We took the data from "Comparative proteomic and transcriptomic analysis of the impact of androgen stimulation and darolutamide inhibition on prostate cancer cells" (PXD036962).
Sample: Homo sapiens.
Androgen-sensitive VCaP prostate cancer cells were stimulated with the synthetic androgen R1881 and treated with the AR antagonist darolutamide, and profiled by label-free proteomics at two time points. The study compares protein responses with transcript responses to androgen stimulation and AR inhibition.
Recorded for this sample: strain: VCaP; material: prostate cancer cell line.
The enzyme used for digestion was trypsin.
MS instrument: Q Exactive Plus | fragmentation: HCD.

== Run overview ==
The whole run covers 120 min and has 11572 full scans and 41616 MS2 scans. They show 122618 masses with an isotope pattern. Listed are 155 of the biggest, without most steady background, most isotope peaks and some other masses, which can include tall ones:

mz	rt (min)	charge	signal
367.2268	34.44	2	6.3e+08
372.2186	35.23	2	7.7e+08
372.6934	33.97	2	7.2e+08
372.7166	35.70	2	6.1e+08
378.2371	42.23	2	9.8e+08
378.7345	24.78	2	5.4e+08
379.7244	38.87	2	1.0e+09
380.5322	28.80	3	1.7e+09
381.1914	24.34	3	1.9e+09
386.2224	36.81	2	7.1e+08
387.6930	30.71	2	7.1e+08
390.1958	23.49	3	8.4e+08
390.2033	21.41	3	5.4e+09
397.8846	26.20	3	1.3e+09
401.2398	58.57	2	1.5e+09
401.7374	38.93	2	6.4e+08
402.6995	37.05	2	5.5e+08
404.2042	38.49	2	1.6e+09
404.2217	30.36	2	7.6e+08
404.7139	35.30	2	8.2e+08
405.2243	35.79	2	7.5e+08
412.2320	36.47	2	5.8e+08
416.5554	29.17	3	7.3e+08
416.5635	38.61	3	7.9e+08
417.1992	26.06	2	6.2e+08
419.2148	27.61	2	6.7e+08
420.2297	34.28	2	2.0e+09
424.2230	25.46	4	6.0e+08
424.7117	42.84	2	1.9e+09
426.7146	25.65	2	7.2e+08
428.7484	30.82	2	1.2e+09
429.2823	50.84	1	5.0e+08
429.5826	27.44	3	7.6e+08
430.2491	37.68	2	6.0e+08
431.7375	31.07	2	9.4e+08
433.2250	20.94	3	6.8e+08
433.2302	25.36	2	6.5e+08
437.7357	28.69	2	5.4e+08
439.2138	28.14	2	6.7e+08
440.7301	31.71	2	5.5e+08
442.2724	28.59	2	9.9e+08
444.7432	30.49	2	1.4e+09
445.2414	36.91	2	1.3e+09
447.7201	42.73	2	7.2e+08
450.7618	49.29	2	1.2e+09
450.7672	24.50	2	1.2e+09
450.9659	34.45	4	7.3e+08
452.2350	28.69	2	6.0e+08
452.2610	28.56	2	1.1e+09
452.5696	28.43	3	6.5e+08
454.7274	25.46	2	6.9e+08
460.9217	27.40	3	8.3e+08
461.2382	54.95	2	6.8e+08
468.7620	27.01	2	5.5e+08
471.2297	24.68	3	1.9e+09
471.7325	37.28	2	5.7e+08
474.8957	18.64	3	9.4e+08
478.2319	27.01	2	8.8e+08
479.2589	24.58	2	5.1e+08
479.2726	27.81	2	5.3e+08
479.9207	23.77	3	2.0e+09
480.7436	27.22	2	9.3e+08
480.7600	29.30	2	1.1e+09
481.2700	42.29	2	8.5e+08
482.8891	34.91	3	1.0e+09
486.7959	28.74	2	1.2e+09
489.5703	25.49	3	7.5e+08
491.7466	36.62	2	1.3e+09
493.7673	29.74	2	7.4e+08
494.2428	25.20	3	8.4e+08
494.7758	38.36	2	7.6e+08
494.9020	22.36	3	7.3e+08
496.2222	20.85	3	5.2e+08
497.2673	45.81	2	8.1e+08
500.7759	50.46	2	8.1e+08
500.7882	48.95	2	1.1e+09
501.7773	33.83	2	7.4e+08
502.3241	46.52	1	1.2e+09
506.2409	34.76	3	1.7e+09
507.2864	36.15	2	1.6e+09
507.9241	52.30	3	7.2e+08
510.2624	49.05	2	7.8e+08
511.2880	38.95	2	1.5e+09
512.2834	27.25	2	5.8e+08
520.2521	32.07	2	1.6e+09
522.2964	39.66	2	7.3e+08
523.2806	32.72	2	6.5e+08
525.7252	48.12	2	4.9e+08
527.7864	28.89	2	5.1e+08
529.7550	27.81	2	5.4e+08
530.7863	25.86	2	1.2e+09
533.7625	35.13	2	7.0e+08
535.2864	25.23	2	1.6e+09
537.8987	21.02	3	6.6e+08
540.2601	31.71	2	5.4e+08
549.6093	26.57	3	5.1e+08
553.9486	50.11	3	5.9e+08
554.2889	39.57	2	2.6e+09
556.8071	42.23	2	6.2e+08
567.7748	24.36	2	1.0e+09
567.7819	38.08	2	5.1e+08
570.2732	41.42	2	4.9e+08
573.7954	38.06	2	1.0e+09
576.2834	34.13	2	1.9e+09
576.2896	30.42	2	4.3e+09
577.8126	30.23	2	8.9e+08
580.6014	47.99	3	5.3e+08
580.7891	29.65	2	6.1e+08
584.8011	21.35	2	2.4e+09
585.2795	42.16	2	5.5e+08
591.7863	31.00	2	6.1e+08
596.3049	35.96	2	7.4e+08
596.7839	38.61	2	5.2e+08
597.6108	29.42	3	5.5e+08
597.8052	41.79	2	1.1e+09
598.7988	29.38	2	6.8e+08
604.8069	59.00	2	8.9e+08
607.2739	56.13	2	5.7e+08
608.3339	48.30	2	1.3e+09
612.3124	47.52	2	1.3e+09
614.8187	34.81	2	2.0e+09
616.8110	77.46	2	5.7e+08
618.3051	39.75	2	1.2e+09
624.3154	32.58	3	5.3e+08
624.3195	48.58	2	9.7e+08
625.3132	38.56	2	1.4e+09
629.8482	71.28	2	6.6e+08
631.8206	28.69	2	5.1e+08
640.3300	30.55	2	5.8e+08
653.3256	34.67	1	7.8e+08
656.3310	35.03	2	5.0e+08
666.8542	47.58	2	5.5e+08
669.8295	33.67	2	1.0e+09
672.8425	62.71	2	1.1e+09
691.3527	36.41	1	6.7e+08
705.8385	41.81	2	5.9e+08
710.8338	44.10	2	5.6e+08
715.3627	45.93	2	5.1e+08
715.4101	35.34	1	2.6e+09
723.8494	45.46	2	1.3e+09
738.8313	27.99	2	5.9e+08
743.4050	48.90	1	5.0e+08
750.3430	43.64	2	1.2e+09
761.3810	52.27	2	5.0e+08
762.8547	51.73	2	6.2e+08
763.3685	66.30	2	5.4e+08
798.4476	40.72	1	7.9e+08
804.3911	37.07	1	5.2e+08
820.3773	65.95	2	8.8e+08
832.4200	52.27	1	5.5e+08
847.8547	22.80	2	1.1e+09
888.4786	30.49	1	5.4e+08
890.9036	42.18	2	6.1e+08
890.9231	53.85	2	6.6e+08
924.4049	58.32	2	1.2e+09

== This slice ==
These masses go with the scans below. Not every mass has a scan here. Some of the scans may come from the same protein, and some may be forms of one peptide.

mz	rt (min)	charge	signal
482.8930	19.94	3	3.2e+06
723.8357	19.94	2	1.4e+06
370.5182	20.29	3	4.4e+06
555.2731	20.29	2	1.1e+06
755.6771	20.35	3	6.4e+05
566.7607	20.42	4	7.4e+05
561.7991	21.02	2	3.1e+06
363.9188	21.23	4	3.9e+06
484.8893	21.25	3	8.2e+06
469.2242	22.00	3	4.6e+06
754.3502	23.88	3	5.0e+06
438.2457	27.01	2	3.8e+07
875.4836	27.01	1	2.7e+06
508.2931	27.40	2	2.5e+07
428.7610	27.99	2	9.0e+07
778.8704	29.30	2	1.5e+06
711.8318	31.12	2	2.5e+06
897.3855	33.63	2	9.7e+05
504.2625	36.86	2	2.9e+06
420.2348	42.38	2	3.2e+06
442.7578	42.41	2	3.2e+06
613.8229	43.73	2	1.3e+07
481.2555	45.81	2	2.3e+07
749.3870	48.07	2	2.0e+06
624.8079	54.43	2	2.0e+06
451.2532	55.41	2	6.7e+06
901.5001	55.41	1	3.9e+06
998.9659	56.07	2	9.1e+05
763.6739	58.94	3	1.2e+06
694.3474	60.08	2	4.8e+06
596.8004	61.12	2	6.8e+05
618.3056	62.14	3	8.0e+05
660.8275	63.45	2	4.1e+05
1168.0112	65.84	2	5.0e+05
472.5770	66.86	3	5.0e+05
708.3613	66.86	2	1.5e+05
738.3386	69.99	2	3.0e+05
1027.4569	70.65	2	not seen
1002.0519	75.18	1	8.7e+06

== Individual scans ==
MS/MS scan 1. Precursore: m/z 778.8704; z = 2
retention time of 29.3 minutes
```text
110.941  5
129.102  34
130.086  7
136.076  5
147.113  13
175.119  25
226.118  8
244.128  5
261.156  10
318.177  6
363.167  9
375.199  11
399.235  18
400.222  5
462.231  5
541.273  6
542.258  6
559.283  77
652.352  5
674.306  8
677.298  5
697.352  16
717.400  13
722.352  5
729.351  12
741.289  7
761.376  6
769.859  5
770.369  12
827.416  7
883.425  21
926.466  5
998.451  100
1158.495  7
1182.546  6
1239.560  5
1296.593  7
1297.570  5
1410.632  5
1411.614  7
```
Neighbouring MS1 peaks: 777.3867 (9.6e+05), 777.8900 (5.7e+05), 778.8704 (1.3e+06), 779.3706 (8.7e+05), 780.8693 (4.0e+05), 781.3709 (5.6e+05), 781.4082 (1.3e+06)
Matched peaks: 129.10 y1-H2O | 130.09 y1-NH3 | 147.11 y1 | 244.13 y2-NH3 | 261.16 y2 | 318.18 y3 | 375.20 y4 | 399.24 b3 | 462.23 y5 | 541.27 y6-H2O | 542.26 y6-NH3 | 559.28 y6 | 674.31 y7 | 769.86 precursor-H2O^2+ | 883.43 b8 | 998.45 b9 | 1158.50 y12 | 1182.55 b11 | 1239.56 b12 | 1297.57 y13-NH3 | 1410.63 b14
Best hit: (fo)-ITRPGNTDDPSGGNK
How sure: 0.80
Alternative assignments: another sequence or form (confidence 0.20)
Source protein: Heterogeneous nuclear ribonucleoprotein L-like (HNRNPLL, Q8WVV9), if the peptide is right

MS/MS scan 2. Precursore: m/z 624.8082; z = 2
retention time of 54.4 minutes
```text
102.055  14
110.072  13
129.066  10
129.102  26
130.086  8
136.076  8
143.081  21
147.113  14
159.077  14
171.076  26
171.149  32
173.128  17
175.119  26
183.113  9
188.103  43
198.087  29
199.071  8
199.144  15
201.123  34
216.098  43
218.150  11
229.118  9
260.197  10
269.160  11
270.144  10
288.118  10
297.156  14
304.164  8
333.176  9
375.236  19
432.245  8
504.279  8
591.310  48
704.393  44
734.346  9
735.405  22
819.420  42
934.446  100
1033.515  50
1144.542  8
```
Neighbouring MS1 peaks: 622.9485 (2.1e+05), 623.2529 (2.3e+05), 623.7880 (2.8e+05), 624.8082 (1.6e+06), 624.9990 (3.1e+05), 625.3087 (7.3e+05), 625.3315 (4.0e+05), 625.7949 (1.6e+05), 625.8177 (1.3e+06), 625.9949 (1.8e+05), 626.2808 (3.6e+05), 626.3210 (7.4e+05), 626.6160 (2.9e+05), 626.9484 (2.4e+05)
Matched peaks: 102.06 Imm-E | 173.13 int(TV-CO) | 175.12 y1 | 183.11 int(TV-H2O) | 188.10 a2 | 198.09 b2-H2O | 199.07 b2-NH3 | 201.12 int(TV) | 216.10 b2 | 229.12 int(DI) | 297.16 b3-H2O | 375.24 y3 | 504.28 y4 | 591.31 y5 | 704.39 y6 | 819.42 y7 | 934.45 y8 | 1033.52 y9
Best hit: NTVDDISESLR
How sure: 0.99
Source protein: Polycystin-2 (PKD2, Q13563)

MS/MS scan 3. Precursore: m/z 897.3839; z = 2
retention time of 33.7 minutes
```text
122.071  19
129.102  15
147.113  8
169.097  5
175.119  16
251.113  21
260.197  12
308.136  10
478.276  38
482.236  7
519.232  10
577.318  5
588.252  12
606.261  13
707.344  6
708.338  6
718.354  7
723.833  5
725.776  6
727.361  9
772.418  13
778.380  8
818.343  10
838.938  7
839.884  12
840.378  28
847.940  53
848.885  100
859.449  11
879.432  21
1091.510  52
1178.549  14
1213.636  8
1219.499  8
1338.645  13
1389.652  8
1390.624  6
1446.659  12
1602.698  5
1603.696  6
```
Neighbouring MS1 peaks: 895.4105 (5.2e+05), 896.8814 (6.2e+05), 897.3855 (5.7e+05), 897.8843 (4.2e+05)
Matched peaks: nothing assigned
Best hit: no peptide assigned

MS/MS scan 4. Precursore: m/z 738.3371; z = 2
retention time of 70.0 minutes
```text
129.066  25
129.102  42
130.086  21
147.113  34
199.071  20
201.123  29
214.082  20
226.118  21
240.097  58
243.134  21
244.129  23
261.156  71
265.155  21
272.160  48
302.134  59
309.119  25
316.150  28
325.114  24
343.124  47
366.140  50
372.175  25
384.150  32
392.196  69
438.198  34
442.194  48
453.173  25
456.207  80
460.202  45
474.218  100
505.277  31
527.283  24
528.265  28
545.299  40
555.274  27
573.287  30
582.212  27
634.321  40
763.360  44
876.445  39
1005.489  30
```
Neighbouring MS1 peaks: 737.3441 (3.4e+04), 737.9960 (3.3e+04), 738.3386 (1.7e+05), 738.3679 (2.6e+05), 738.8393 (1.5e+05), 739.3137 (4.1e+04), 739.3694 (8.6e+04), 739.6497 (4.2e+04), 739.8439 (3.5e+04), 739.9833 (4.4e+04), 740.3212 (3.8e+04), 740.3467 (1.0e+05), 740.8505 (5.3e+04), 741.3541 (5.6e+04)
Matched peaks: 129.10 y1-H2O | 130.09 y1-NH3 | 147.11 y1 | 240.10 b2 | 243.13 int(EL) | 244.13 y2-NH3 | 261.16 y2 | 309.12 b3-H2O | 366.14 b4-H2O | 372.18 int(ELE) | 384.15 b4 | 392.20 y3 | 453.17 b5-H2O | 505.28 y4 | 582.21 b6-H2O | 634.32 y5 | 763.36 y6 | 876.45 y7 | 1005.49 y8
Best hit: (pyro)-QQSGSELEELMNK
How sure: 0.99
Source protein: Epidermal growth factor receptor kinase substrate 8-like protein 2 (EPS8L2, Q9H6S3)

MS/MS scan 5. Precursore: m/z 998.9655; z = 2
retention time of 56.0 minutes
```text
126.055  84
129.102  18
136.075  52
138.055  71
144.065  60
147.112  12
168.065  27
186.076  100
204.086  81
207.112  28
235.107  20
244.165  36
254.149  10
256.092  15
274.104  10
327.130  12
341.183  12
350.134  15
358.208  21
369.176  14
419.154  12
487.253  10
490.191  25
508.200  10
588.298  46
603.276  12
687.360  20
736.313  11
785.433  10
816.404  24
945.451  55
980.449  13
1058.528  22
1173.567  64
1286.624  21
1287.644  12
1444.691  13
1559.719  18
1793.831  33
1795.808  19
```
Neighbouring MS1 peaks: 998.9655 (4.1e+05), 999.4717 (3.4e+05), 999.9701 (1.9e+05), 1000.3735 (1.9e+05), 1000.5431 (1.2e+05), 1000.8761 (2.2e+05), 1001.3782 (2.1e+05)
Matched peaks: 129.10 y1-H2O | 136.08 Imm-Y | 138.06 HexNAc fragment oxonium | 144.07 HexNAc fragment oxonium | 147.11 y1 | 168.07 HexNAc-2H2O oxonium | 186.08 HexNAc-H2O oxonium | 204.09 HexNAc oxonium | 207.11 a2 | 235.11 b2 | 244.17 y2 | 256.09 int(DGT-H2O) | 274.10 int(DGT) | 341.18 y3-NH3 | 350.13 b3 | 358.21 y3 | 487.25 y4 | 490.19 b5-H2O | 508.20 b5 | 588.30 y5 | 603.28 b6-H2O | 687.36 y6 | 736.31 b7 | 816.40 y7 | 945.45 y8 | 1058.53 y9 | 1173.57 y10 | 1286.62 y11 | 1444.69 y13 | 1559.72 y14 | 1793.83 Y0
Best hit: YADGTIDIEEVTENPK with O-linked sugar of composition HexNAc1 (+203.079 Da); the site is not settled
How sure: 0.90
Source protein: Insulin-like growth factor 1 receptor (IGF1R, P08069)

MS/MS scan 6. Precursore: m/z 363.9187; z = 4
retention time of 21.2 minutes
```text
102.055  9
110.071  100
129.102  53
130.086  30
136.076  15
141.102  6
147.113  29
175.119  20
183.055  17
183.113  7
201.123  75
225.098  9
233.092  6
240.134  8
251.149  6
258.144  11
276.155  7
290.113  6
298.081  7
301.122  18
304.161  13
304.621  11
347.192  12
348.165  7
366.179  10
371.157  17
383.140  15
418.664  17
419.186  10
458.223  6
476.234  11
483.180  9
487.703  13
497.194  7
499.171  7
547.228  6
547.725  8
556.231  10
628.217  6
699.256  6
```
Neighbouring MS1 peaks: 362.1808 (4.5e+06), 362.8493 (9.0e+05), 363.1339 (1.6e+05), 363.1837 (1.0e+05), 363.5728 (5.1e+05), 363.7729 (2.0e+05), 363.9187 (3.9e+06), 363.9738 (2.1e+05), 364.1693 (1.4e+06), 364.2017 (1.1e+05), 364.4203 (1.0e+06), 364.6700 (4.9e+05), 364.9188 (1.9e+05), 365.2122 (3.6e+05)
Matched peaks: 102.06 Imm-E | 110.07 Imm-H | 129.10 y1-H2O | 130.09 y1-NH3 | 147.11 y1 | 201.12 a2 | 225.10 int(HS) | 240.13 b4^2+ | 251.15 int(IH) | 258.14 y2-H2O | 276.16 y2 | 347.19 y3 | 366.18 int(DIH) | 371.16 y9^3+ | 458.22 y4-H2O | 476.23 y4 | 487.70 y8^2+ | 499.17 int(HSC(cam)N) | 547.23 y9-H2O^2+ | 547.73 y9-H2O^2+ isotope | 556.23 y9^2+
Best hit: IDIHSC(cam)NHEAEK
How sure: 0.99
Source protein: Insulin-like growth factor 1 receptor (IGF1R, P08069)

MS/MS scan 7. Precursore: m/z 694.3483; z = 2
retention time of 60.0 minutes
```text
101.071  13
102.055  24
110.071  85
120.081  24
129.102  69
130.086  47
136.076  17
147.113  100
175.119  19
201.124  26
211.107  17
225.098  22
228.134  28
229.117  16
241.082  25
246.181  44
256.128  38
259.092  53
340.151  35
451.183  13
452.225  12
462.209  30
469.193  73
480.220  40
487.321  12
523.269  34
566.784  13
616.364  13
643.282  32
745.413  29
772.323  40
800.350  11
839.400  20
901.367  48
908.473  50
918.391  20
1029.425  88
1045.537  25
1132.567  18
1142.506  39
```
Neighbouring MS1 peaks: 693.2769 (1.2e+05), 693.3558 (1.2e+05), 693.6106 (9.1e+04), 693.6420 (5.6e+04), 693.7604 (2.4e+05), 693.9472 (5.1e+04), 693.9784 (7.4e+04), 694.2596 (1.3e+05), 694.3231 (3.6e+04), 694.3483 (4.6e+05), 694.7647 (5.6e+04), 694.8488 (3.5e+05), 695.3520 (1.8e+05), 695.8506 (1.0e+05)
Matched peaks: 101.07 Imm-Q | 102.06 Imm-E | 110.07 Imm-H | 129.10 y1-H2O | 130.09 y1-NH3 | 136.08 Imm-Y | 147.11 y1 | 201.12 int(IS) | 225.10 int(SH) | 228.13 a2 | 241.08 int(EE-H2O) | 246.18 y2 | 256.13 b2 | 259.09 int(EE) | 451.18 b7^2+ | 452.23 a4 | 462.21 b4-H2O | 480.22 b4 | 487.32 y4 | 523.27 y8^2+ | 566.78 y9^2+ | 616.36 y5 | 643.28 b5 | 745.41 y6 | 772.32 b6 | 901.37 b7 | 908.47 y7 | 1029.43 b8 | 1045.54 y8 | 1132.57 y9 | 1142.51 b9
Best hit: (fo)-NISHYEEQLVK
How sure: 0.85
Alternative assignments: another sequence or form (confidence 0.15)
Source protein: cAMP-dependent protein kinase type II-alpha regulatory subunit (PRKAR2A, P13861)

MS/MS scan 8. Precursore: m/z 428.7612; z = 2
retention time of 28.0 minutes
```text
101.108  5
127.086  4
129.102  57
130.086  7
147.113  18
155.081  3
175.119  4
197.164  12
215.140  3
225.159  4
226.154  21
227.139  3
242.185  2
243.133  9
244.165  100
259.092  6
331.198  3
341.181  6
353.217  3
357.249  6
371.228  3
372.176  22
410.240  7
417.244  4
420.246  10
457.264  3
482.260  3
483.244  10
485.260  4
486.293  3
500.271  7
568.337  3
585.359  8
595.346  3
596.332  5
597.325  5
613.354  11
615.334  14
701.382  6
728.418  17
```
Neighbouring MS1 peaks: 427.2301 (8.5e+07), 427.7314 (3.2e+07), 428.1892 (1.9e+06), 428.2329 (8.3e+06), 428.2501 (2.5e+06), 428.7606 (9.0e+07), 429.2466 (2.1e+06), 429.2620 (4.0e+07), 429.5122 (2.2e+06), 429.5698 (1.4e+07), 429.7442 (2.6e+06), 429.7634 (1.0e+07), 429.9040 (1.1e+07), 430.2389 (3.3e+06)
Matched peaks: 101.11 a1 | 129.10 y1-H2O | 130.09 y1-NH3 | 147.11 y1 | 215.14 int(LE-CO) | 225.16 b2-NH3 | 226.15 y2-H2O | 227.14 y2-NH3 | 242.19 b2 | 243.13 int(LE) | 244.17 y2 | 259.09 int(EE) | 353.22 b3-H2O | 357.25 y3 | 371.23 b3 | 372.18 int(LEE) | 420.25 precursor-NH3^2+ | 482.26 b4-H2O | 483.24 b4-NH3 | 485.26 int(LEEI) | 486.29 y4 | 500.27 b4 | 585.36 a5 | 595.35 b5-H2O | 596.33 b5-NH3 | 597.33 y5-H2O | 613.35 b5 | 615.33 y5 | 728.42 y6
Best hit: KLEEIPK
How sure: 0.99
Source protein: 26S proteasome non-ATPase regulatory subunit 12 (PSMD12, O00232)

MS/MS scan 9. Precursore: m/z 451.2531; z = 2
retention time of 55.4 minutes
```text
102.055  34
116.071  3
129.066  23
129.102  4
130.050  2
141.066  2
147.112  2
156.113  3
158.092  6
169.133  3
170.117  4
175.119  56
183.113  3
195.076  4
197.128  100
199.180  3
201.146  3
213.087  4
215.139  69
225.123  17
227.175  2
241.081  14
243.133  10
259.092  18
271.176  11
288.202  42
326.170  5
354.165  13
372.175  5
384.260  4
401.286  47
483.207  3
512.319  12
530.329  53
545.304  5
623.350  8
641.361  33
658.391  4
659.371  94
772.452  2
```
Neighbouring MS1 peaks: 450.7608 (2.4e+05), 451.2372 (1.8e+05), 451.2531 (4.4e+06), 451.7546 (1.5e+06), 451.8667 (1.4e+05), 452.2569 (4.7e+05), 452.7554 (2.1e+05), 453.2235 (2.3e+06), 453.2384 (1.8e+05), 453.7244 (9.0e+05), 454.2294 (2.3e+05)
Matched peaks: 102.06 a1 | 158.09 y1-NH3 | 175.12 y1 | 199.18 int(LL-CO) | 215.14 a2 | 225.12 b2-H2O | 227.18 int(LL) | 241.08 int(EE-H2O) | 243.13 b2 | 259.09 int(EE) | 271.18 y2-NH3 | 288.20 y2 | 354.17 b3-H2O | 372.18 b3 | 384.26 y3-NH3 | 401.29 y3 | 483.21 b4-H2O | 512.32 y4-H2O | 530.33 y4 | 641.36 y5-H2O | 659.37 y5 | 772.45 y6
Best hit: EIEELLR
How sure: 0.90
Alternative assignments: ELEELLR (confidence 0.05)
Source protein: Glucocorticoid modulatory element-binding protein 1 (GMEB1, Q9Y692) (or a close relative)

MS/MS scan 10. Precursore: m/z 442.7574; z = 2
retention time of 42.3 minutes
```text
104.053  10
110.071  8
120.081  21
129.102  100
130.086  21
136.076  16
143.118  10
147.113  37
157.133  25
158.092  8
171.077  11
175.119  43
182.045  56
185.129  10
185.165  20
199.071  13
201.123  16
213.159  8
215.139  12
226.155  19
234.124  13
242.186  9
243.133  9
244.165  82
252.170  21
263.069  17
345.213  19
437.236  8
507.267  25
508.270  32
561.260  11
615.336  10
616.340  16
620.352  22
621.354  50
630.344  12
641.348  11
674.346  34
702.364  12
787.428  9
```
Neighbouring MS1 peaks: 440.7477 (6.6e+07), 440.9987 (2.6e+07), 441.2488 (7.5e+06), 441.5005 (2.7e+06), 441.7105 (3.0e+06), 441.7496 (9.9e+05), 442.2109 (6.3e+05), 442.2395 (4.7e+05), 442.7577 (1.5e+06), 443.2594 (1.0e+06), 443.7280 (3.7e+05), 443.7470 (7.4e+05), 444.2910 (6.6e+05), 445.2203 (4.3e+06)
Relative to scan 8, the neutral mass is about 27.99 Da heavier. Shared peaks include scan 8's y1, y2 and y5. Moved by the same mass: that scan's b5 to 641.35.
Matched peaks: 129.10 a1 | 130.09 y1-NH3 | 147.11 y1 | 226.16 y2-H2O | 242.19 a2 | 244.17 y2 | 252.17 b2-H2O | 615.34 y5 | 641.35 b5
Best hit: (fo)-KLEEIPK
How sure: 0.75
Alternative assignments: K(fo)LEEIPK (confidence 0.10); another sequence or form (confidence 0.15)
Source protein: 26S proteasome non-ATPase regulatory subunit 12 (PSMD12, O00232), if the peptide is right

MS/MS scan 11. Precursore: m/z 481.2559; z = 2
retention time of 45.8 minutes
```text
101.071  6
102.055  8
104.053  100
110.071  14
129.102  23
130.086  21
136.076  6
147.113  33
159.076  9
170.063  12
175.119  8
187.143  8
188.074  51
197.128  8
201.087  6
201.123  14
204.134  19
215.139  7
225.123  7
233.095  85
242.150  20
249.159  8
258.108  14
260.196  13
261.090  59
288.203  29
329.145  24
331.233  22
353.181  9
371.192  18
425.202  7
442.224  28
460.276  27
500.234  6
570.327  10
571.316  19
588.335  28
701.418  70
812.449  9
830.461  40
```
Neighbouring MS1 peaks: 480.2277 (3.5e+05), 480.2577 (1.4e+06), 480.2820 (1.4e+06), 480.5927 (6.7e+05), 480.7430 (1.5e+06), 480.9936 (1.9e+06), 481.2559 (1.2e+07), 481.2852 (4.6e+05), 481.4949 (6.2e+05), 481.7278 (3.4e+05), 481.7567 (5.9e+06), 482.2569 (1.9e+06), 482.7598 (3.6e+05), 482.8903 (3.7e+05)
Matched peaks: 101.07 Imm-Q | 102.06 Imm-E | 104.05 Imm-M | 129.10 y1-H2O | 130.09 y1-NH3 | 147.11 y1 | 201.09 int(EA) | 233.10 a2 | 242.15 int(IQ) | 258.11 int(QE) | 260.20 y2 | 261.09 b2 | 329.15 int(QEA) | 331.23 y3 | 353.18 int(EIQ-H2O) | 371.19 int(EIQ) | 460.28 y4 | 500.23 int(EIQE) | 570.33 y5-H2O | 588.34 y5 | 701.42 y6 | 812.45 y7-H2O | 830.46 y7
Best hit: MEIQEAIK
How sure: 0.99
Source protein: SWI/SNF-related matrix-associated actin-dependent regulator of chromatin subfamily D member 2 (SMARCD2, Q92925)

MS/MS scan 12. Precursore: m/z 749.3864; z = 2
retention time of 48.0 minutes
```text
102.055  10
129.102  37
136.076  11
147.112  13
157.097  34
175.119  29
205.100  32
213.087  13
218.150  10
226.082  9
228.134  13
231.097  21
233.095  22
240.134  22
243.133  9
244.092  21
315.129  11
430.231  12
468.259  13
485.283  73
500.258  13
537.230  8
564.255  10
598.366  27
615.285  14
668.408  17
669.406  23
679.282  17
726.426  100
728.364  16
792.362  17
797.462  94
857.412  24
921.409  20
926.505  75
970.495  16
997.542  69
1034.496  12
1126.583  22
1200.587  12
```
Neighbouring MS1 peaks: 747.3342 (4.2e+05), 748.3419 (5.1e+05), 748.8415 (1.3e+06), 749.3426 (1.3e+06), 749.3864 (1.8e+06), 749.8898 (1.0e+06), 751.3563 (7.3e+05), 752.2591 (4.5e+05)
Matched peaks: 102.06 Imm-E | 175.12 y1 | 226.08 int(NE-H2O) | 228.13 int(LN) | 240.13 b3-H2O | 244.09 int(NE) | 315.13 int(NEA) | 468.26 y5-NH3 | 485.28 y5 | 598.37 y6 | 669.41 y7 | 726.43 y8 | 797.46 y9 | 926.51 y10 | 997.54 y11 | 1126.58 y12
Best hit: GSLNEAEAGALPAAAR
How sure: 0.99
Source protein: Inositol-trisphosphate 3-kinase C (ITPKC, Q96DU7)
Likely interfering peptide: TMTELEIDM(ox)NQR (2+, m/z 748.84): 233.10 b2 | 564.26 y4 | 679.28 y5 | 792.36 y6 | 921.41 y7 | 1034.50 y8

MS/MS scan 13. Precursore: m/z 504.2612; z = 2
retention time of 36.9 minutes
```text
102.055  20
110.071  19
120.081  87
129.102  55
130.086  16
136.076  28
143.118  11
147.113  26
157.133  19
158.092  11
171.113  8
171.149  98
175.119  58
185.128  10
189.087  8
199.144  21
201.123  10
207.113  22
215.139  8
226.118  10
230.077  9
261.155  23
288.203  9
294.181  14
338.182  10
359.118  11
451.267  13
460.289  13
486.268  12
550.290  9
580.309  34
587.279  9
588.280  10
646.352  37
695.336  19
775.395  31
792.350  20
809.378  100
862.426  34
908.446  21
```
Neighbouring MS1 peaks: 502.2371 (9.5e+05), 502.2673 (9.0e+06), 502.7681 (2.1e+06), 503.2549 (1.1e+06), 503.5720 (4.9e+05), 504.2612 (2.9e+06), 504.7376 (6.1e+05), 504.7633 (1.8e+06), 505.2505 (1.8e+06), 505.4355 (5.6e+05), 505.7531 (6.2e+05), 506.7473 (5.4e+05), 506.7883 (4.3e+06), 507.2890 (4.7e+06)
Matched peaks: 102.06 Imm-E | 136.08 Imm-Y | 158.09 y1-NH3 | 171.15 a2 | 175.12 y1 | 199.14 b2 | 230.08 int(ND) | 338.18 y2 | 359.12 int(NDE) | 451.27 y3 | 580.31 y4 | 695.34 y5 | 792.35 y6-NH3 | 809.38 y6 | 908.45 y7
Best hit: VVNDELYR
How sure: 0.99
Source protein: Type II inositol 1,4,5-trisphosphate 5-phosphatase (INPP5B, P32019)

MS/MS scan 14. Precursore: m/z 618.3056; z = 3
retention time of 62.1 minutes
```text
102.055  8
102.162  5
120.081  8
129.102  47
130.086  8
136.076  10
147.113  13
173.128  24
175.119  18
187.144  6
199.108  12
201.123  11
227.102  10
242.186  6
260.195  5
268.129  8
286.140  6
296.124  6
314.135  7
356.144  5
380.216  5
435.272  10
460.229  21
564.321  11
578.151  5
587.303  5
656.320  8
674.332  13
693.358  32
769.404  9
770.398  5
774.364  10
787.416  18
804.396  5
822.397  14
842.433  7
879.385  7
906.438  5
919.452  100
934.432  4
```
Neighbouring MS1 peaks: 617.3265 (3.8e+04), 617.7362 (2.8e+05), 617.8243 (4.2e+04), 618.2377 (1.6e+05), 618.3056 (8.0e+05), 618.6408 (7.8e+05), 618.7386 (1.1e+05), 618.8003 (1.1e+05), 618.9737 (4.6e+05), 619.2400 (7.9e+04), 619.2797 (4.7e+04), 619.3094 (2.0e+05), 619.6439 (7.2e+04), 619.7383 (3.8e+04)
Matched peaks: 102.06 Imm-E | 120.08 Imm-F | 173.13 int(SL-CO) | 175.12 y1 | 199.11 int(PE-CO) | 201.12 int(SL) | 227.10 int(PE) | 242.19 b2 | 356.14 int(PEE) | 435.27 y3 | 460.23 y7^2+ | 587.30 b5 | 656.32 b6-H2O | 674.33 b6 | 693.36 y5 | 769.40 b7-H2O | 770.40 b7-NH3 | 787.42 b7 | 804.40 y6-H2O | 822.40 y6 | 919.45 y7
Best hit: LKTEDSLM(ox)PEEEFLR
How sure: 0.99
Source protein: Splicing factor 3A subunit 1 (SF3A1, Q15459)

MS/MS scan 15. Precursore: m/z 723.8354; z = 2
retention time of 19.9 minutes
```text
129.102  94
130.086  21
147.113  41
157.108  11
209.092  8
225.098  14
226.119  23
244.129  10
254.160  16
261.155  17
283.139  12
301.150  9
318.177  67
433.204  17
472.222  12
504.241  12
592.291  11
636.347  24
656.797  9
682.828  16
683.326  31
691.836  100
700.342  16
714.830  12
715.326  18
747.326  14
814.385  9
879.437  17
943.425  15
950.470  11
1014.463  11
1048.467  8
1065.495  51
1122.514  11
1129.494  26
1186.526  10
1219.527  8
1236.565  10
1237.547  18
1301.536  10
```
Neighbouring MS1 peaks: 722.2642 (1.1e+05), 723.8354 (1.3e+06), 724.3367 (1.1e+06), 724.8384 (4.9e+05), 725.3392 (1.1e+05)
Matched peaks: 129.10 y1-H2O | 130.09 y1-NH3 | 147.11 y1 | 244.13 y2-NH3 | 254.16 b2 | 261.16 y2 | 301.15 y3-NH3 | 318.18 y3 | 433.20 y4 | 472.22 b8^2+ | 504.24 y5 | 636.35 b6-CH4SO | 683.33 b6-NH3 | 691.84 precursor-CH4SO^2+ | 700.34 b6 | 714.83 precursor-H2O^2+ | 715.33 precursor-NH3^2+ | 747.33 y7 | 814.39 b7 | 879.44 b8-CH4SO | 943.43 b8 | 950.47 b9-CH4SO | 1014.46 b9 | 1065.50 b10-CH4SO | 1122.51 b11-CH4SO | 1129.49 b10 | 1186.53 b11 | 1236.57 b12-CH4SO
Best hit: RPAM(ox)LDNEADGNK
How sure: 0.99
Source protein: Ubiquitin carboxyl-terminal hydrolase 7 (USP7, Q93009)

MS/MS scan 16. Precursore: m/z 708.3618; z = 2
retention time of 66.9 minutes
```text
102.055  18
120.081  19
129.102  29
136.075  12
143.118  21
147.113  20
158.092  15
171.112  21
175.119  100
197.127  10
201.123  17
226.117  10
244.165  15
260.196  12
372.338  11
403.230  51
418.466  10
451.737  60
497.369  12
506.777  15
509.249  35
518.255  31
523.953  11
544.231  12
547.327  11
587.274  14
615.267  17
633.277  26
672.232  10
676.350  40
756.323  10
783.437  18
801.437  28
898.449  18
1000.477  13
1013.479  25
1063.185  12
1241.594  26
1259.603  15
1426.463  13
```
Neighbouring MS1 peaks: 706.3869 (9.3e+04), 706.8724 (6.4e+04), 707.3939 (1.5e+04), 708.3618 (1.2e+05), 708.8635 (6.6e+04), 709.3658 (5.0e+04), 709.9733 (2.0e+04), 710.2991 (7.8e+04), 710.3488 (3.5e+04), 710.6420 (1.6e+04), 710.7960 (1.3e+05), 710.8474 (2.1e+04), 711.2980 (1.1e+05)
Matched peaks: 143.12 a2 | 158.09 y1-NH3 | 171.11 b2 | 175.12 y1 | 403.23 y3 | 451.74 y7^2+ | 509.25 y8^2+ | 518.26 y4 | 615.27 y5-H2O | 633.28 y5 | 783.44 b7 | 898.45 b8 | 1000.48 y8-NH3 | 1013.48 b9 | 1241.59 b11
Best hit: GLLDDLRN(deam)DLDR
How sure: 0.99
Source protein: Cytoskeleton-associated protein 4 (CKAP4, Q07065)

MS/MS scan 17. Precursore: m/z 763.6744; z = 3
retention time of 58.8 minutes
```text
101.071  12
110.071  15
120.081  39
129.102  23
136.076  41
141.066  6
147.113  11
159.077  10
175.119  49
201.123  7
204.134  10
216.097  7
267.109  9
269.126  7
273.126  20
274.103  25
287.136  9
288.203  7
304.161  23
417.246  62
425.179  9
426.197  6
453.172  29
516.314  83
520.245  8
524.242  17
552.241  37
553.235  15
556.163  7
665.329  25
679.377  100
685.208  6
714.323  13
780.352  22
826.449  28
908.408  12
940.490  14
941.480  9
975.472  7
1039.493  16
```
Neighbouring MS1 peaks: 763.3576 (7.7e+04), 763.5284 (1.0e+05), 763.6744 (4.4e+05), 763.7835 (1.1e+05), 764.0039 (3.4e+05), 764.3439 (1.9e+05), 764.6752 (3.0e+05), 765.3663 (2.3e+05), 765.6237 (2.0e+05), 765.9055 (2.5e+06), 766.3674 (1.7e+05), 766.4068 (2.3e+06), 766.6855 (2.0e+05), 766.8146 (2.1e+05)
Matched peaks: 101.07 Imm-Q | 110.07 Imm-H | 120.08 Imm-F | 136.08 Imm-Y | 159.08 a2 | 175.12 y1 | 267.11 int(EH) | 287.14 y2-NH3 | 304.16 y2 | 417.25 y3 | 425.18 a4 | 453.17 b4 | 516.31 y4 | 524.24 a5 | 552.24 b5 | 665.33 b6 | 679.38 y5 | 780.35 b7 | 826.45 y6 | 908.41 b8 | 940.49 y7
Best hit: ADEHVIDQGD(-h2o)DGDNFYVIER
How sure: 0.30
Alternative assignments: ADEHVIDQGDD(-h2o)GDNFYVIER (confidence 0.30); ADEHVIDQGDDGD(-h2o)NFYVIER (confidence 0.30)
Source protein: cAMP-dependent protein kinase type II-alpha regulatory subunit (PRKAR2A, P13861)

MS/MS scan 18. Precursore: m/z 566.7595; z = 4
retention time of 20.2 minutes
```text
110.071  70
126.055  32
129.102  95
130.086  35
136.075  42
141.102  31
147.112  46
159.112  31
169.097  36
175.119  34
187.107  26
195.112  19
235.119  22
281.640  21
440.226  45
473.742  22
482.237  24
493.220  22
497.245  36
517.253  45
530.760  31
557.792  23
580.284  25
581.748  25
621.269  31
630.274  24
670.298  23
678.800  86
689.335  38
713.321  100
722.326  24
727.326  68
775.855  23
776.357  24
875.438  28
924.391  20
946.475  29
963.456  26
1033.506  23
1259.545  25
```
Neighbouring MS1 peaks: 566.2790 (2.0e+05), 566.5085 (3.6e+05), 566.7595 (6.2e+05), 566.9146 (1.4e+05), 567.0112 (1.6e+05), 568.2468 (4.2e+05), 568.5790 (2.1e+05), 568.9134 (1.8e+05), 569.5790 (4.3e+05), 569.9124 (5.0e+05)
Matched peaks: 110.07 Imm-H | 141.10 int(AP-CO) | 169.10 int(AP) | 175.12 y1 | 195.11 int(PP) | 235.12 int(PH) | 440.23 b4 | 493.22 y4 | 497.25 b5 | 580.28 b6-H2O | 581.75 y10^2+ | 621.27 y5 | 630.27 y11^2+ | 670.30 y12-NH3^2+ | 678.80 y12^2+ | 713.32 b7 | 722.33 y6 | 727.33 y13^2+ | 775.86 y14^2+ | 776.36 y14^2+ isotope | 924.39 y8 | 1259.55 y11
Best hit: RAPDGTDPPPPHTSDTQAC(cam)SR at M+1
How sure: 0.99
Source protein: Protein cordon-bleu (COBL, O75128)

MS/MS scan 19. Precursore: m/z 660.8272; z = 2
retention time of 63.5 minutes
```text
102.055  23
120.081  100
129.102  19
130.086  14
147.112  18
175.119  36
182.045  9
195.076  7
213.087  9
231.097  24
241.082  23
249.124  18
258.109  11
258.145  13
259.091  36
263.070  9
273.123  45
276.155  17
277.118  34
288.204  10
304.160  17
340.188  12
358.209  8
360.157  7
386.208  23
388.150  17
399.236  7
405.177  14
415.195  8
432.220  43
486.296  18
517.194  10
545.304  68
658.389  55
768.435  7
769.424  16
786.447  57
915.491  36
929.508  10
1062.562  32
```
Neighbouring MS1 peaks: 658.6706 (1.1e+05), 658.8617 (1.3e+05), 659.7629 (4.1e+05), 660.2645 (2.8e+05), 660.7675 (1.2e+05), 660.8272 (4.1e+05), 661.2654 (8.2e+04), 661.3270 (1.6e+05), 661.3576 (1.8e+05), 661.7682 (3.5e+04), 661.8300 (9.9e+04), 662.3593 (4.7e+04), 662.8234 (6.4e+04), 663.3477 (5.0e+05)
Matched peaks: 102.06 a1 | 120.08 Imm-F | 175.12 y1 | 231.10 a2 | 241.08 b2-H2O | 249.12 int(EF-CO) | 258.11 int(EQ) | 259.09 b2 | 277.12 int(EF) | 304.16 y2 | 388.15 b3-H2O | 405.18 int(FEQ) | 415.20 y3-NH3 | 432.22 y3 | 517.19 b4-H2O | 545.30 y4 | 658.39 y5 | 768.44 y6-H2O | 769.42 y6-NH3 | 786.45 y6 | 915.49 y7 | 1062.56 y8
Best hit: EEFEQILQER
How sure: 0.99
Source protein: Rab-interacting lysosomal protein (RILP, Q96NA2)

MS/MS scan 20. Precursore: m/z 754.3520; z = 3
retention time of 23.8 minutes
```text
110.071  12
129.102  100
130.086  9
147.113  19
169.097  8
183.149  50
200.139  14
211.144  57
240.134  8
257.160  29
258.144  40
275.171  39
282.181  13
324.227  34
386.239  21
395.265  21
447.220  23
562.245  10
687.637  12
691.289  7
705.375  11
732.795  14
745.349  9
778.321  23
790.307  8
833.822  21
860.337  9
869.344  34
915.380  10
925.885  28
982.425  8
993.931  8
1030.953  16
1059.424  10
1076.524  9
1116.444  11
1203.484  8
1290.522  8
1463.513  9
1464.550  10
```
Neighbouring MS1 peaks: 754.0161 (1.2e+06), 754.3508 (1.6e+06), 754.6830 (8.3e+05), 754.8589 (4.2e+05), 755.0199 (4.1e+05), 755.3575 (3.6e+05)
Matched peaks: nothing assigned
Best hit: not identified

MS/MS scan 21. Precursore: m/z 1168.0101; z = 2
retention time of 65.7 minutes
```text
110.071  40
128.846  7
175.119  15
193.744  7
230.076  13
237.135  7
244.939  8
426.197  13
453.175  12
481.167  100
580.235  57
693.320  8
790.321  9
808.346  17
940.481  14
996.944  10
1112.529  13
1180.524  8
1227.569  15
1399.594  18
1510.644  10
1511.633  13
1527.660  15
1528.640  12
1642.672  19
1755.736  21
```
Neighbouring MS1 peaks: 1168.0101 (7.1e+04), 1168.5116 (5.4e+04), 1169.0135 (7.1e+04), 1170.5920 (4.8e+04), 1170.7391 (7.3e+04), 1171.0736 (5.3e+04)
Matched peaks: 110.07 Imm-H | 175.12 y1 | 230.08 int(DN) | 237.14 int(HV) | 453.18 a4 | 481.17 b4 | 580.24 b5 | 693.32 b6 | 790.32 b7-H2O | 808.35 b7 | 940.48 y7 | 1112.53 y9 | 1227.57 y10 | 1399.59 y12 | 1510.64 y13-NH3 | 1527.66 y13 | 1642.67 y14
Best hit: (fo)-ADEHVIDQGDDGDNFYVIER
How sure: 0.40
Alternative assignments: another sequence or form (confidence 0.60)
Source protein: cAMP-dependent protein kinase type II-alpha regulatory subunit (PRKAR2A, P13861), if the peptide is right

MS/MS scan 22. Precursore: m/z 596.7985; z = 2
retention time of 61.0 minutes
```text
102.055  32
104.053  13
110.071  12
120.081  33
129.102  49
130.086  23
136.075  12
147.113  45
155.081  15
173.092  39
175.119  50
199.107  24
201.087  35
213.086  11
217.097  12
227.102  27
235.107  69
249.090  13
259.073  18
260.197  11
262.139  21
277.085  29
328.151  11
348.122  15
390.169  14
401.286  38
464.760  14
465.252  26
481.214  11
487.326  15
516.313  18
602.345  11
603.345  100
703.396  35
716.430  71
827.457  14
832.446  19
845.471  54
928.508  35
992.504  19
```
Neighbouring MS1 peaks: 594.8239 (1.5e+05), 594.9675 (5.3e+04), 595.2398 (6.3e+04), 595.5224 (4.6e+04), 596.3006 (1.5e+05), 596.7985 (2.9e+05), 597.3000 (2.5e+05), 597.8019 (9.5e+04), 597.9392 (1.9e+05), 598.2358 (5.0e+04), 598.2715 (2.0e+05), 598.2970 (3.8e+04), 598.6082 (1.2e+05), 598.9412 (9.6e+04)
Matched peaks: 102.06 Imm-E | 104.05 Imm-M | 173.09 a2 | 175.12 y1 | 201.09 b2 | 249.09 int(EM(ox)-CO) | 259.07 int(EM(ox)-H2O) | 277.09 int(EM(ox)) | 348.12 b3 | 390.17 int(M(ox)EL) | 401.29 y3 | 516.31 y4 | 603.35 y5 | 716.43 y6 | 827.46 y7-H2O | 845.47 y7 | 928.51 y8-CH4SO | 992.50 y8
Best hit: AEM(ox)ELSDLIR
How sure: 0.99
Source protein: Polycystin-2 (PKD2, Q13563)

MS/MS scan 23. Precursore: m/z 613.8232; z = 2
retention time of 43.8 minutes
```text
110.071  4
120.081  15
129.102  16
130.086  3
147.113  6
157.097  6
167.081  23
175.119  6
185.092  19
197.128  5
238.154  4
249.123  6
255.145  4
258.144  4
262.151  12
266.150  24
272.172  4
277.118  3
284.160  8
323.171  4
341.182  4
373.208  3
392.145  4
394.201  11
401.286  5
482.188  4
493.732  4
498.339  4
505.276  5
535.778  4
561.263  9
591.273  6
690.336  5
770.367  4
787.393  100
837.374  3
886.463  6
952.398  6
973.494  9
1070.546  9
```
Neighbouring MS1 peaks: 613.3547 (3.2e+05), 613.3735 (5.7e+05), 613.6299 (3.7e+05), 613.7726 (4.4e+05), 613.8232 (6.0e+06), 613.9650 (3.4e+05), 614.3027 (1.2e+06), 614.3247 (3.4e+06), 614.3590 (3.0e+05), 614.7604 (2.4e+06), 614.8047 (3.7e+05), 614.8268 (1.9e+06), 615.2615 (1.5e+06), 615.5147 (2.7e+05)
Matched peaks: 129.10 a2 | 157.10 b2 | 167.08 int(PS-H2O) | 175.12 y1 | 185.09 int(PS) | 197.13 int(VP) | 262.15 y2 | 266.15 int(VPS-H2O) | 284.16 int(VPS) | 323.17 b4-H2O | 341.18 b4 | 394.20 y7^2+ | 535.78 y10^2+ | 591.27 y5 | 690.34 y6 | 770.37 y7-NH3 | 787.39 y7 | 886.46 y8 | 973.49 y9 | 1070.55 y10
Best hit: GVPSVPVAEESR
How sure: 0.99
Source protein: Solute carrier family 12 member 7 (SLC12A7, Q9Y666)

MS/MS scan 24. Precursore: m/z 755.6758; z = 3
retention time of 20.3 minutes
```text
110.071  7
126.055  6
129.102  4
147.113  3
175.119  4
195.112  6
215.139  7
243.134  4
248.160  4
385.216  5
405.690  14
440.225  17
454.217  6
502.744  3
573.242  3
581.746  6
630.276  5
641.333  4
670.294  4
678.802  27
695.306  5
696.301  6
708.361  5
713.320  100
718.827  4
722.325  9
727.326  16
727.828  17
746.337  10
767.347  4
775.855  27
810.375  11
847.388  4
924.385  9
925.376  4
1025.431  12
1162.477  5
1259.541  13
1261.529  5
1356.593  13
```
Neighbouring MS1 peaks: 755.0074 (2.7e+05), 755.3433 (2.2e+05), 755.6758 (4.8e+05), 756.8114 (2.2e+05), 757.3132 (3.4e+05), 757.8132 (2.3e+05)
Matched peaks: 110.07 Imm-H | 175.12 y1 | 195.11 int(PP) | 405.69 b8^2+ | 440.23 b4 | 454.22 b9^2+ | 502.74 b10^2+ | 581.75 y10^2+ | 630.28 y11^2+ | 670.29 y12-NH3^2+ | 678.80 y12^2+ | 695.31 b7-H2O | 696.30 b7-NH3 | 713.32 b7 | 722.33 y6 | 727.33 y13^2+ | 727.83 y13^2+ isotope | 767.35 y14-NH3^2+ | 775.86 y14^2+ | 810.38 b8 | 924.39 y8 | 1025.43 y9 | 1259.54 y11 | 1356.59 y12
Best hit: RAPDGTDPPPPHTSDTQAC(cam)SR at M+2
How sure: 0.99
Source protein: Protein cordon-bleu (COBL, O75128)

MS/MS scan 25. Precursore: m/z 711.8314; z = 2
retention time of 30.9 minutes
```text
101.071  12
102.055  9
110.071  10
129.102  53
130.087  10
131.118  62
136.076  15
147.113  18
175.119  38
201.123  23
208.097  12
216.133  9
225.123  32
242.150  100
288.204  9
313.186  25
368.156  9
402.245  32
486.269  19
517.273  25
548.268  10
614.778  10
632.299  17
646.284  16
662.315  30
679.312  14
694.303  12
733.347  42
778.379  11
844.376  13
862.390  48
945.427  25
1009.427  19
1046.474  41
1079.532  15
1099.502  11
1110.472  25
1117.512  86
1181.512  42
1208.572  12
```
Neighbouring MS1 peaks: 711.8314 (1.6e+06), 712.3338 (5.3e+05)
Matched peaks: 101.07 Imm-Q | 102.06 Imm-E | 175.12 y1 | 225.12 b2-NH3 | 242.15 b2 | 288.20 y2 | 313.19 b3 | 402.25 y3 | 517.27 y4 | 632.30 y5 | 646.28 y11-H2O^2+ | 733.35 y6 | 844.38 y7-H2O | 862.39 y7 | 945.43 y8-CH4SO | 1009.43 y8 | 1046.47 y9-CH4SO | 1110.47 y9 | 1117.51 y10-CH4SO | 1181.51 y10
Best hit: LQATM(ox)ETDDNIR
How sure: 0.99
Source protein: Lipopolysaccharide-responsive and beige-like anchor protein (LRBA, P50851)

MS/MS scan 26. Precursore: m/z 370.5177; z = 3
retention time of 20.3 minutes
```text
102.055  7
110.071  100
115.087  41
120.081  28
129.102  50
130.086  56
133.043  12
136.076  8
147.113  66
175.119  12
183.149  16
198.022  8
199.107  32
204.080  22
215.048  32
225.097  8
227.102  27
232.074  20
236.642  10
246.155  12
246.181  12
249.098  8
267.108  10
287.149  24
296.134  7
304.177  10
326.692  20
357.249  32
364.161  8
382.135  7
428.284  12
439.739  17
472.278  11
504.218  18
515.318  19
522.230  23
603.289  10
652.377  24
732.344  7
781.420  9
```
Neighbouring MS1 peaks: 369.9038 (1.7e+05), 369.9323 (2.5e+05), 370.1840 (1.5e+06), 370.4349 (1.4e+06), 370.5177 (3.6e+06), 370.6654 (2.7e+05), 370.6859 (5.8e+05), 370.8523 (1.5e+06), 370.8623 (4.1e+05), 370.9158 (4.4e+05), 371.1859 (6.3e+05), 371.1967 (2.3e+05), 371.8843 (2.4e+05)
Matched peaks: 102.06 Imm-E | 110.07 Imm-H | 129.10 y1-H2O | 130.09 y1-NH3 | 133.04 Imm-C(cam) | 147.11 y1 | 199.11 int(PE-CO) | 204.08 a2 | 225.10 int(HS) | 227.10 int(PE) | 232.07 b2 | 249.10 int(EH-H2O) | 267.11 int(EH) | 296.13 int(HSA) | 326.69 y6^2+ | 357.25 y3 | 364.16 int(PEH) | 428.28 y4 | 439.74 y8^2+ | 515.32 y5 | 522.23 int(PEHSA) | 652.38 y6 | 781.42 y7
Best hit: AC(cam)PEHSAPIK
How sure: 0.99
Source protein: Sialin (SLC17A5, Q9NRA2)

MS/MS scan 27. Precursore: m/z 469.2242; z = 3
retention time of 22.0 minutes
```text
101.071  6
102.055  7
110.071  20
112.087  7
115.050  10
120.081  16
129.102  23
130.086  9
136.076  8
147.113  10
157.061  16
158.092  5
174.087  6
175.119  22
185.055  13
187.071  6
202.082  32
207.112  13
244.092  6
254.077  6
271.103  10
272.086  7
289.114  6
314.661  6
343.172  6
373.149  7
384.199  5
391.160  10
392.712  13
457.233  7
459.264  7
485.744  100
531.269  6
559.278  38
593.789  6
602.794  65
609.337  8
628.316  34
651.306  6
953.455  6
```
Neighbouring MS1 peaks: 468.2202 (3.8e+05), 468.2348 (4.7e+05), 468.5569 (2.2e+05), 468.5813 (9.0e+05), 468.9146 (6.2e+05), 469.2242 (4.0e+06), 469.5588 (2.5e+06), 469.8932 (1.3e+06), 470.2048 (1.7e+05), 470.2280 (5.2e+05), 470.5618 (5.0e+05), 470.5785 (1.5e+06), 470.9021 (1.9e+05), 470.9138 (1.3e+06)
Matched peaks: 102.06 Imm-E | 112.09 Imm-R-NH3 | 115.05 int(GG) | 120.08 Imm-F | 158.09 y1-NH3 | 174.09 a2 | 175.12 y1 | 185.06 b2-NH3 | 187.07 int(GE) | 202.08 b2 | 271.10 b3-H2O | 272.09 b3-NH3 | 289.11 b3 | 314.66 y8^2+ | 343.17 y4-NH3 | 384.20 y9-NH3^2+ | 392.71 y9^2+ | 457.23 y10^2+ | 485.74 y11^2+ | 559.28 y12^2+ | 593.79 y13-H2O^2+ | 602.79 y13^2+ | 628.32 y8 | 651.31 y14-NH3^2+ | 953.46 y11-NH3
Best hit: SNSFGERPGGGGGAR
How sure: 0.99
Source protein: BAR/IMD domain-containing adapter protein 2-like 2 (BAIAP2L2, Q6UXY1)

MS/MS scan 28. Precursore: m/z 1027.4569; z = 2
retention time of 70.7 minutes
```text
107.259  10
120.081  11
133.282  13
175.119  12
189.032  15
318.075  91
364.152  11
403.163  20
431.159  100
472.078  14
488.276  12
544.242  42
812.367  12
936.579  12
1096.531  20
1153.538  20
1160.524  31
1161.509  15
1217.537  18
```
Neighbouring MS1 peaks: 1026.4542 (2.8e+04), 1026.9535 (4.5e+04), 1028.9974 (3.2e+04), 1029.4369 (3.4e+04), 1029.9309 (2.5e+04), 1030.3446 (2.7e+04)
Matched peaks: nothing assigned
Best hit: unassigned

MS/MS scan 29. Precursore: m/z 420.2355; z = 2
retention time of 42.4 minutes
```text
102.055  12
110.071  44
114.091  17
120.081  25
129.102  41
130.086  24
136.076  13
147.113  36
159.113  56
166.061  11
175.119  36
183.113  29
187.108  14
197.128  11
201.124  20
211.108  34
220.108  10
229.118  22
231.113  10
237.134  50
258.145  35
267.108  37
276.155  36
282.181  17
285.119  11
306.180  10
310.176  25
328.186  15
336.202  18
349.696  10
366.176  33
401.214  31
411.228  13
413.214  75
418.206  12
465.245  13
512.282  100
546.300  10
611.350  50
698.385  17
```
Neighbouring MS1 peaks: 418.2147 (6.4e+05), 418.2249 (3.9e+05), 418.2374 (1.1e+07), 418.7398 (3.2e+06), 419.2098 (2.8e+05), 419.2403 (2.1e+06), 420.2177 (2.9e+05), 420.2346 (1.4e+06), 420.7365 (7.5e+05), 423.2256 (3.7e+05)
Matched peaks: 102.06 Imm-E | 110.07 Imm-H | 114.09 a1 | 129.10 y1-H2O | 130.09 y1-NH3 | 147.11 y1 | 159.11 int(SV-CO) | 187.11 int(SV) | 201.12 a2 | 211.11 b2-H2O | 229.12 b2 | 237.13 int(VH) | 258.15 y2-H2O | 267.11 int(HE) | 276.16 y2 | 306.18 y5^2+ | 310.18 b3-H2O | 328.19 b3 | 336.20 int(VVH) | 349.70 y6^2+ | 366.18 int(VHE) | 411.23 precursor-H2O^2+ | 413.21 y3 | 465.25 int(VVHE) | 512.28 y4 | 546.30 b5-H2O | 611.35 y5 | 698.39 y6
Best hit: (fo)-LSVVHEK
How sure: 0.90
Source protein: Calpastatin (CAST, P20810)

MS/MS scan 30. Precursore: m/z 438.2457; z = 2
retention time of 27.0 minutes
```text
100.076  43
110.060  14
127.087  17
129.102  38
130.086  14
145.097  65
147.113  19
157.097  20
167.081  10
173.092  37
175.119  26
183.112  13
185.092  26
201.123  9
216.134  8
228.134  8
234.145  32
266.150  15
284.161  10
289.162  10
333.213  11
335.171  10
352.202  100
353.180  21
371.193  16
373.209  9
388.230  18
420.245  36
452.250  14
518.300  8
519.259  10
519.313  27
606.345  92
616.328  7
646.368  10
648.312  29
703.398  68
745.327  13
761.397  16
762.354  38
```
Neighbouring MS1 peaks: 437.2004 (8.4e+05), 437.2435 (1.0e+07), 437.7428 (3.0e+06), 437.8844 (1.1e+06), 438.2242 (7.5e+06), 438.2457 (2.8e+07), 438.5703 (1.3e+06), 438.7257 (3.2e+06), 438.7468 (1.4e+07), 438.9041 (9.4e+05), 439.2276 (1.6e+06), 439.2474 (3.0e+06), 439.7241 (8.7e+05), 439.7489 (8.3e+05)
Matched peaks: 129.10 y1-H2O | 130.09 y1-NH3 | 145.10 a2 | 147.11 y1 | 157.10 int(PS-CO) | 167.08 int(PS-H2O) | 173.09 b2 | 185.09 int(PS) | 216.13 y2-H2O | 234.15 y2 | 266.15 int(PSV-H2O) | 284.16 int(PSV) | 333.21 y3 | 352.20 y7^2+ | 371.19 int(PSVS) | 373.21 int(SVSV) | 420.25 y4 | 519.31 y5 | 606.35 y6 | 703.40 y7
Best hit: ATPSVSVSK
How sure: 0.99
Source protein: Lipopolysaccharide-responsive and beige-like anchor protein (LRBA, P50851)

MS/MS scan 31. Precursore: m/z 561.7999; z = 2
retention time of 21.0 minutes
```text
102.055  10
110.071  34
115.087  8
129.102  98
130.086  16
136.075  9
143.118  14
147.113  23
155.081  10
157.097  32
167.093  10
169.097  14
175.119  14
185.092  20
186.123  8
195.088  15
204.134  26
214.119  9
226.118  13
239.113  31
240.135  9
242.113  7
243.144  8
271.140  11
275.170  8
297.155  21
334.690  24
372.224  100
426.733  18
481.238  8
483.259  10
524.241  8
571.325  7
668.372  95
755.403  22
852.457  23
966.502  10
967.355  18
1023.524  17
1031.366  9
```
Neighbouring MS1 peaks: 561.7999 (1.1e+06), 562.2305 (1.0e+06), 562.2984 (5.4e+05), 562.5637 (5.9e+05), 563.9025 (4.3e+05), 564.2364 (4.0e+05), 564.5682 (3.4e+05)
Matched peaks: 129.10 a2 | 130.09 y1-NH3 | 147.11 y1 | 155.08 int(GP) | 157.10 b2 | 169.10 int(PA) | 185.09 int(PS) | 186.12 a3 | 204.13 y2 | 214.12 b3 | 226.12 int(QP) | 242.11 int(GPS) | 243.14 a4 | 271.14 b4 | 275.17 y3 | 297.16 int(PAQ) | 334.69 y7^2+ | 372.22 y4 | 426.73 y9^2+ | 481.24 int(PSPAQ) | 483.26 y5-NH3 | 571.33 y6 | 668.37 y7 | 755.40 y8 | 852.46 y9 | 966.50 y11 | 1023.52 y12
Best hit: VGGGPSPAQPAGK
How sure: 0.99
Source protein: Angiomotin-like protein 1 (AMOTL1, Q8IY63)

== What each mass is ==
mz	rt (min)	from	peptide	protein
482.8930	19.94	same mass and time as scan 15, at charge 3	RPAM(ox)LDNEADGNK	USP7
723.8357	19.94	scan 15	RPAM(ox)LDNEADGNK	USP7
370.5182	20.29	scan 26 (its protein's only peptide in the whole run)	AC(cam)PEHSAPIK	SLC17A5 (rests on one peptide)
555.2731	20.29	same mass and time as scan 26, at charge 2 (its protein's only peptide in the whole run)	AC(cam)PEHSAPIK	SLC17A5 (rests on one peptide)
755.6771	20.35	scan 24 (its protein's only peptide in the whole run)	RAPDGTDPPPPHTSDTQAC(cam)SR at M+2	COBL (rests on one peptide)
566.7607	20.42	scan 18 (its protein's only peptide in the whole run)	RAPDGTDPPPPHTSDTQAC(cam)SR at M+1	COBL (rests on one peptide)
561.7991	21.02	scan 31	VGGGPSPAQPAGK	AMOTL1
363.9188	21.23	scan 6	IDIHSC(cam)NHEAEK	IGF1R
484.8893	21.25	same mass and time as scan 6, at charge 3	IDIHSC(cam)NHEAEK	IGF1R
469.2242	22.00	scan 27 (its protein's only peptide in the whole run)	SNSFGERPGGGGGAR	BAIAP2L2 (rests on one peptide)
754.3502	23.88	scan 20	unassigned	-
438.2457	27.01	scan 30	ATPSVSVSK	LRBA
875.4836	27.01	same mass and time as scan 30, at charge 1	ATPSVSVSK	LRBA
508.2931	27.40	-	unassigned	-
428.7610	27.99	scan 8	KLEEIPK	PSMD12
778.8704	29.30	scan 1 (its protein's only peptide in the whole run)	(fo)-ITRPGNTDDPSGGNK (uncertain)	HNRNPLL, if the peptide is right (rests on one peptide)
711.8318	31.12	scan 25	LQATM(ox)ETDDNIR	LRBA
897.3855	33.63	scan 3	unassigned	-
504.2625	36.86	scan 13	VVNDELYR	INPP5B
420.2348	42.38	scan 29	(fo)-LSVVHEK	CAST
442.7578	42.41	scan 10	(fo)-KLEEIPK (uncertain)	PSMD12, if the peptide is right
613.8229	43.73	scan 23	GVPSVPVAEESR	SLC12A7
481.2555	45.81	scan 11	MEIQEAIK	SMARCD2
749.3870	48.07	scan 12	GSLNEAEAGALPAAAR	ITPKC
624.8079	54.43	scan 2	NTVDDISESLR	PKD2
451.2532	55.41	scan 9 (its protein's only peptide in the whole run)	EIEELLR	GMEB1 (or a close relative) (rests on one peptide)
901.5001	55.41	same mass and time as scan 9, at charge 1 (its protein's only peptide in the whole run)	EIEELLR	GMEB1 (or a close relative) (rests on one peptide)
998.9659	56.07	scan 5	YADGTIDIEEVTENPK plus O-linked sugar of composition HexNAc1 (+203.079 Da), site not determined	IGF1R
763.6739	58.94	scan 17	ADEHVIDQGD(-h2o)DGDNFYVIER (site uncertain)	PRKAR2A
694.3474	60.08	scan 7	(fo)-NISHYEEQLVK	PRKAR2A
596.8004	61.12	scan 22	AEM(ox)ELSDLIR	PKD2
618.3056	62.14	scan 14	LKTEDSLM(ox)PEEEFLR	SF3A1
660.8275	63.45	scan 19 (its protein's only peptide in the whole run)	EEFEQILQER	RILP (rests on one peptide)
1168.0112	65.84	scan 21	(fo)-ADEHVIDQGDDGDNFYVIER (only a guess)	PRKAR2A, if the peptide is right
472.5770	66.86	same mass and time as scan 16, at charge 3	GLLDDLRN(deam)DLDR	CKAP4
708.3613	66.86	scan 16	GLLDDLRN(deam)DLDR	CKAP4
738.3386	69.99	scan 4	(pyro)-QQSGSELEELMNK	EPS8L2
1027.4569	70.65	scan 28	unassigned	-
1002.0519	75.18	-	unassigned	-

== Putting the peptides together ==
- Scans 2 and 22: 2 peptides of Polycystin-2 (PKD2, Q13563). These scans cover residues 696-705 and 720-730 of its 968 residues.
- Scans 5 and 6: 2 peptides of Insulin-like growth factor 1 receptor (IGF1R, P08069). These scans cover residues 673-688 and 801-812 of its 1367 residues.
- Scans 7 and 17: 2 peptides of cAMP-dependent protein kinase type II-alpha regulatory subunit (PRKAR2A, P13861). These scans cover residues 162-181 and 381-391 of its 404 residues. Scan 21 may belong here too.
- Scans 25 and 30: 2 peptides of Lipopolysaccharide-responsive and beige-like anchor protein (LRBA, P50851). These scans cover residues 1666-1674 and 2772-2783 of its 2863 residues.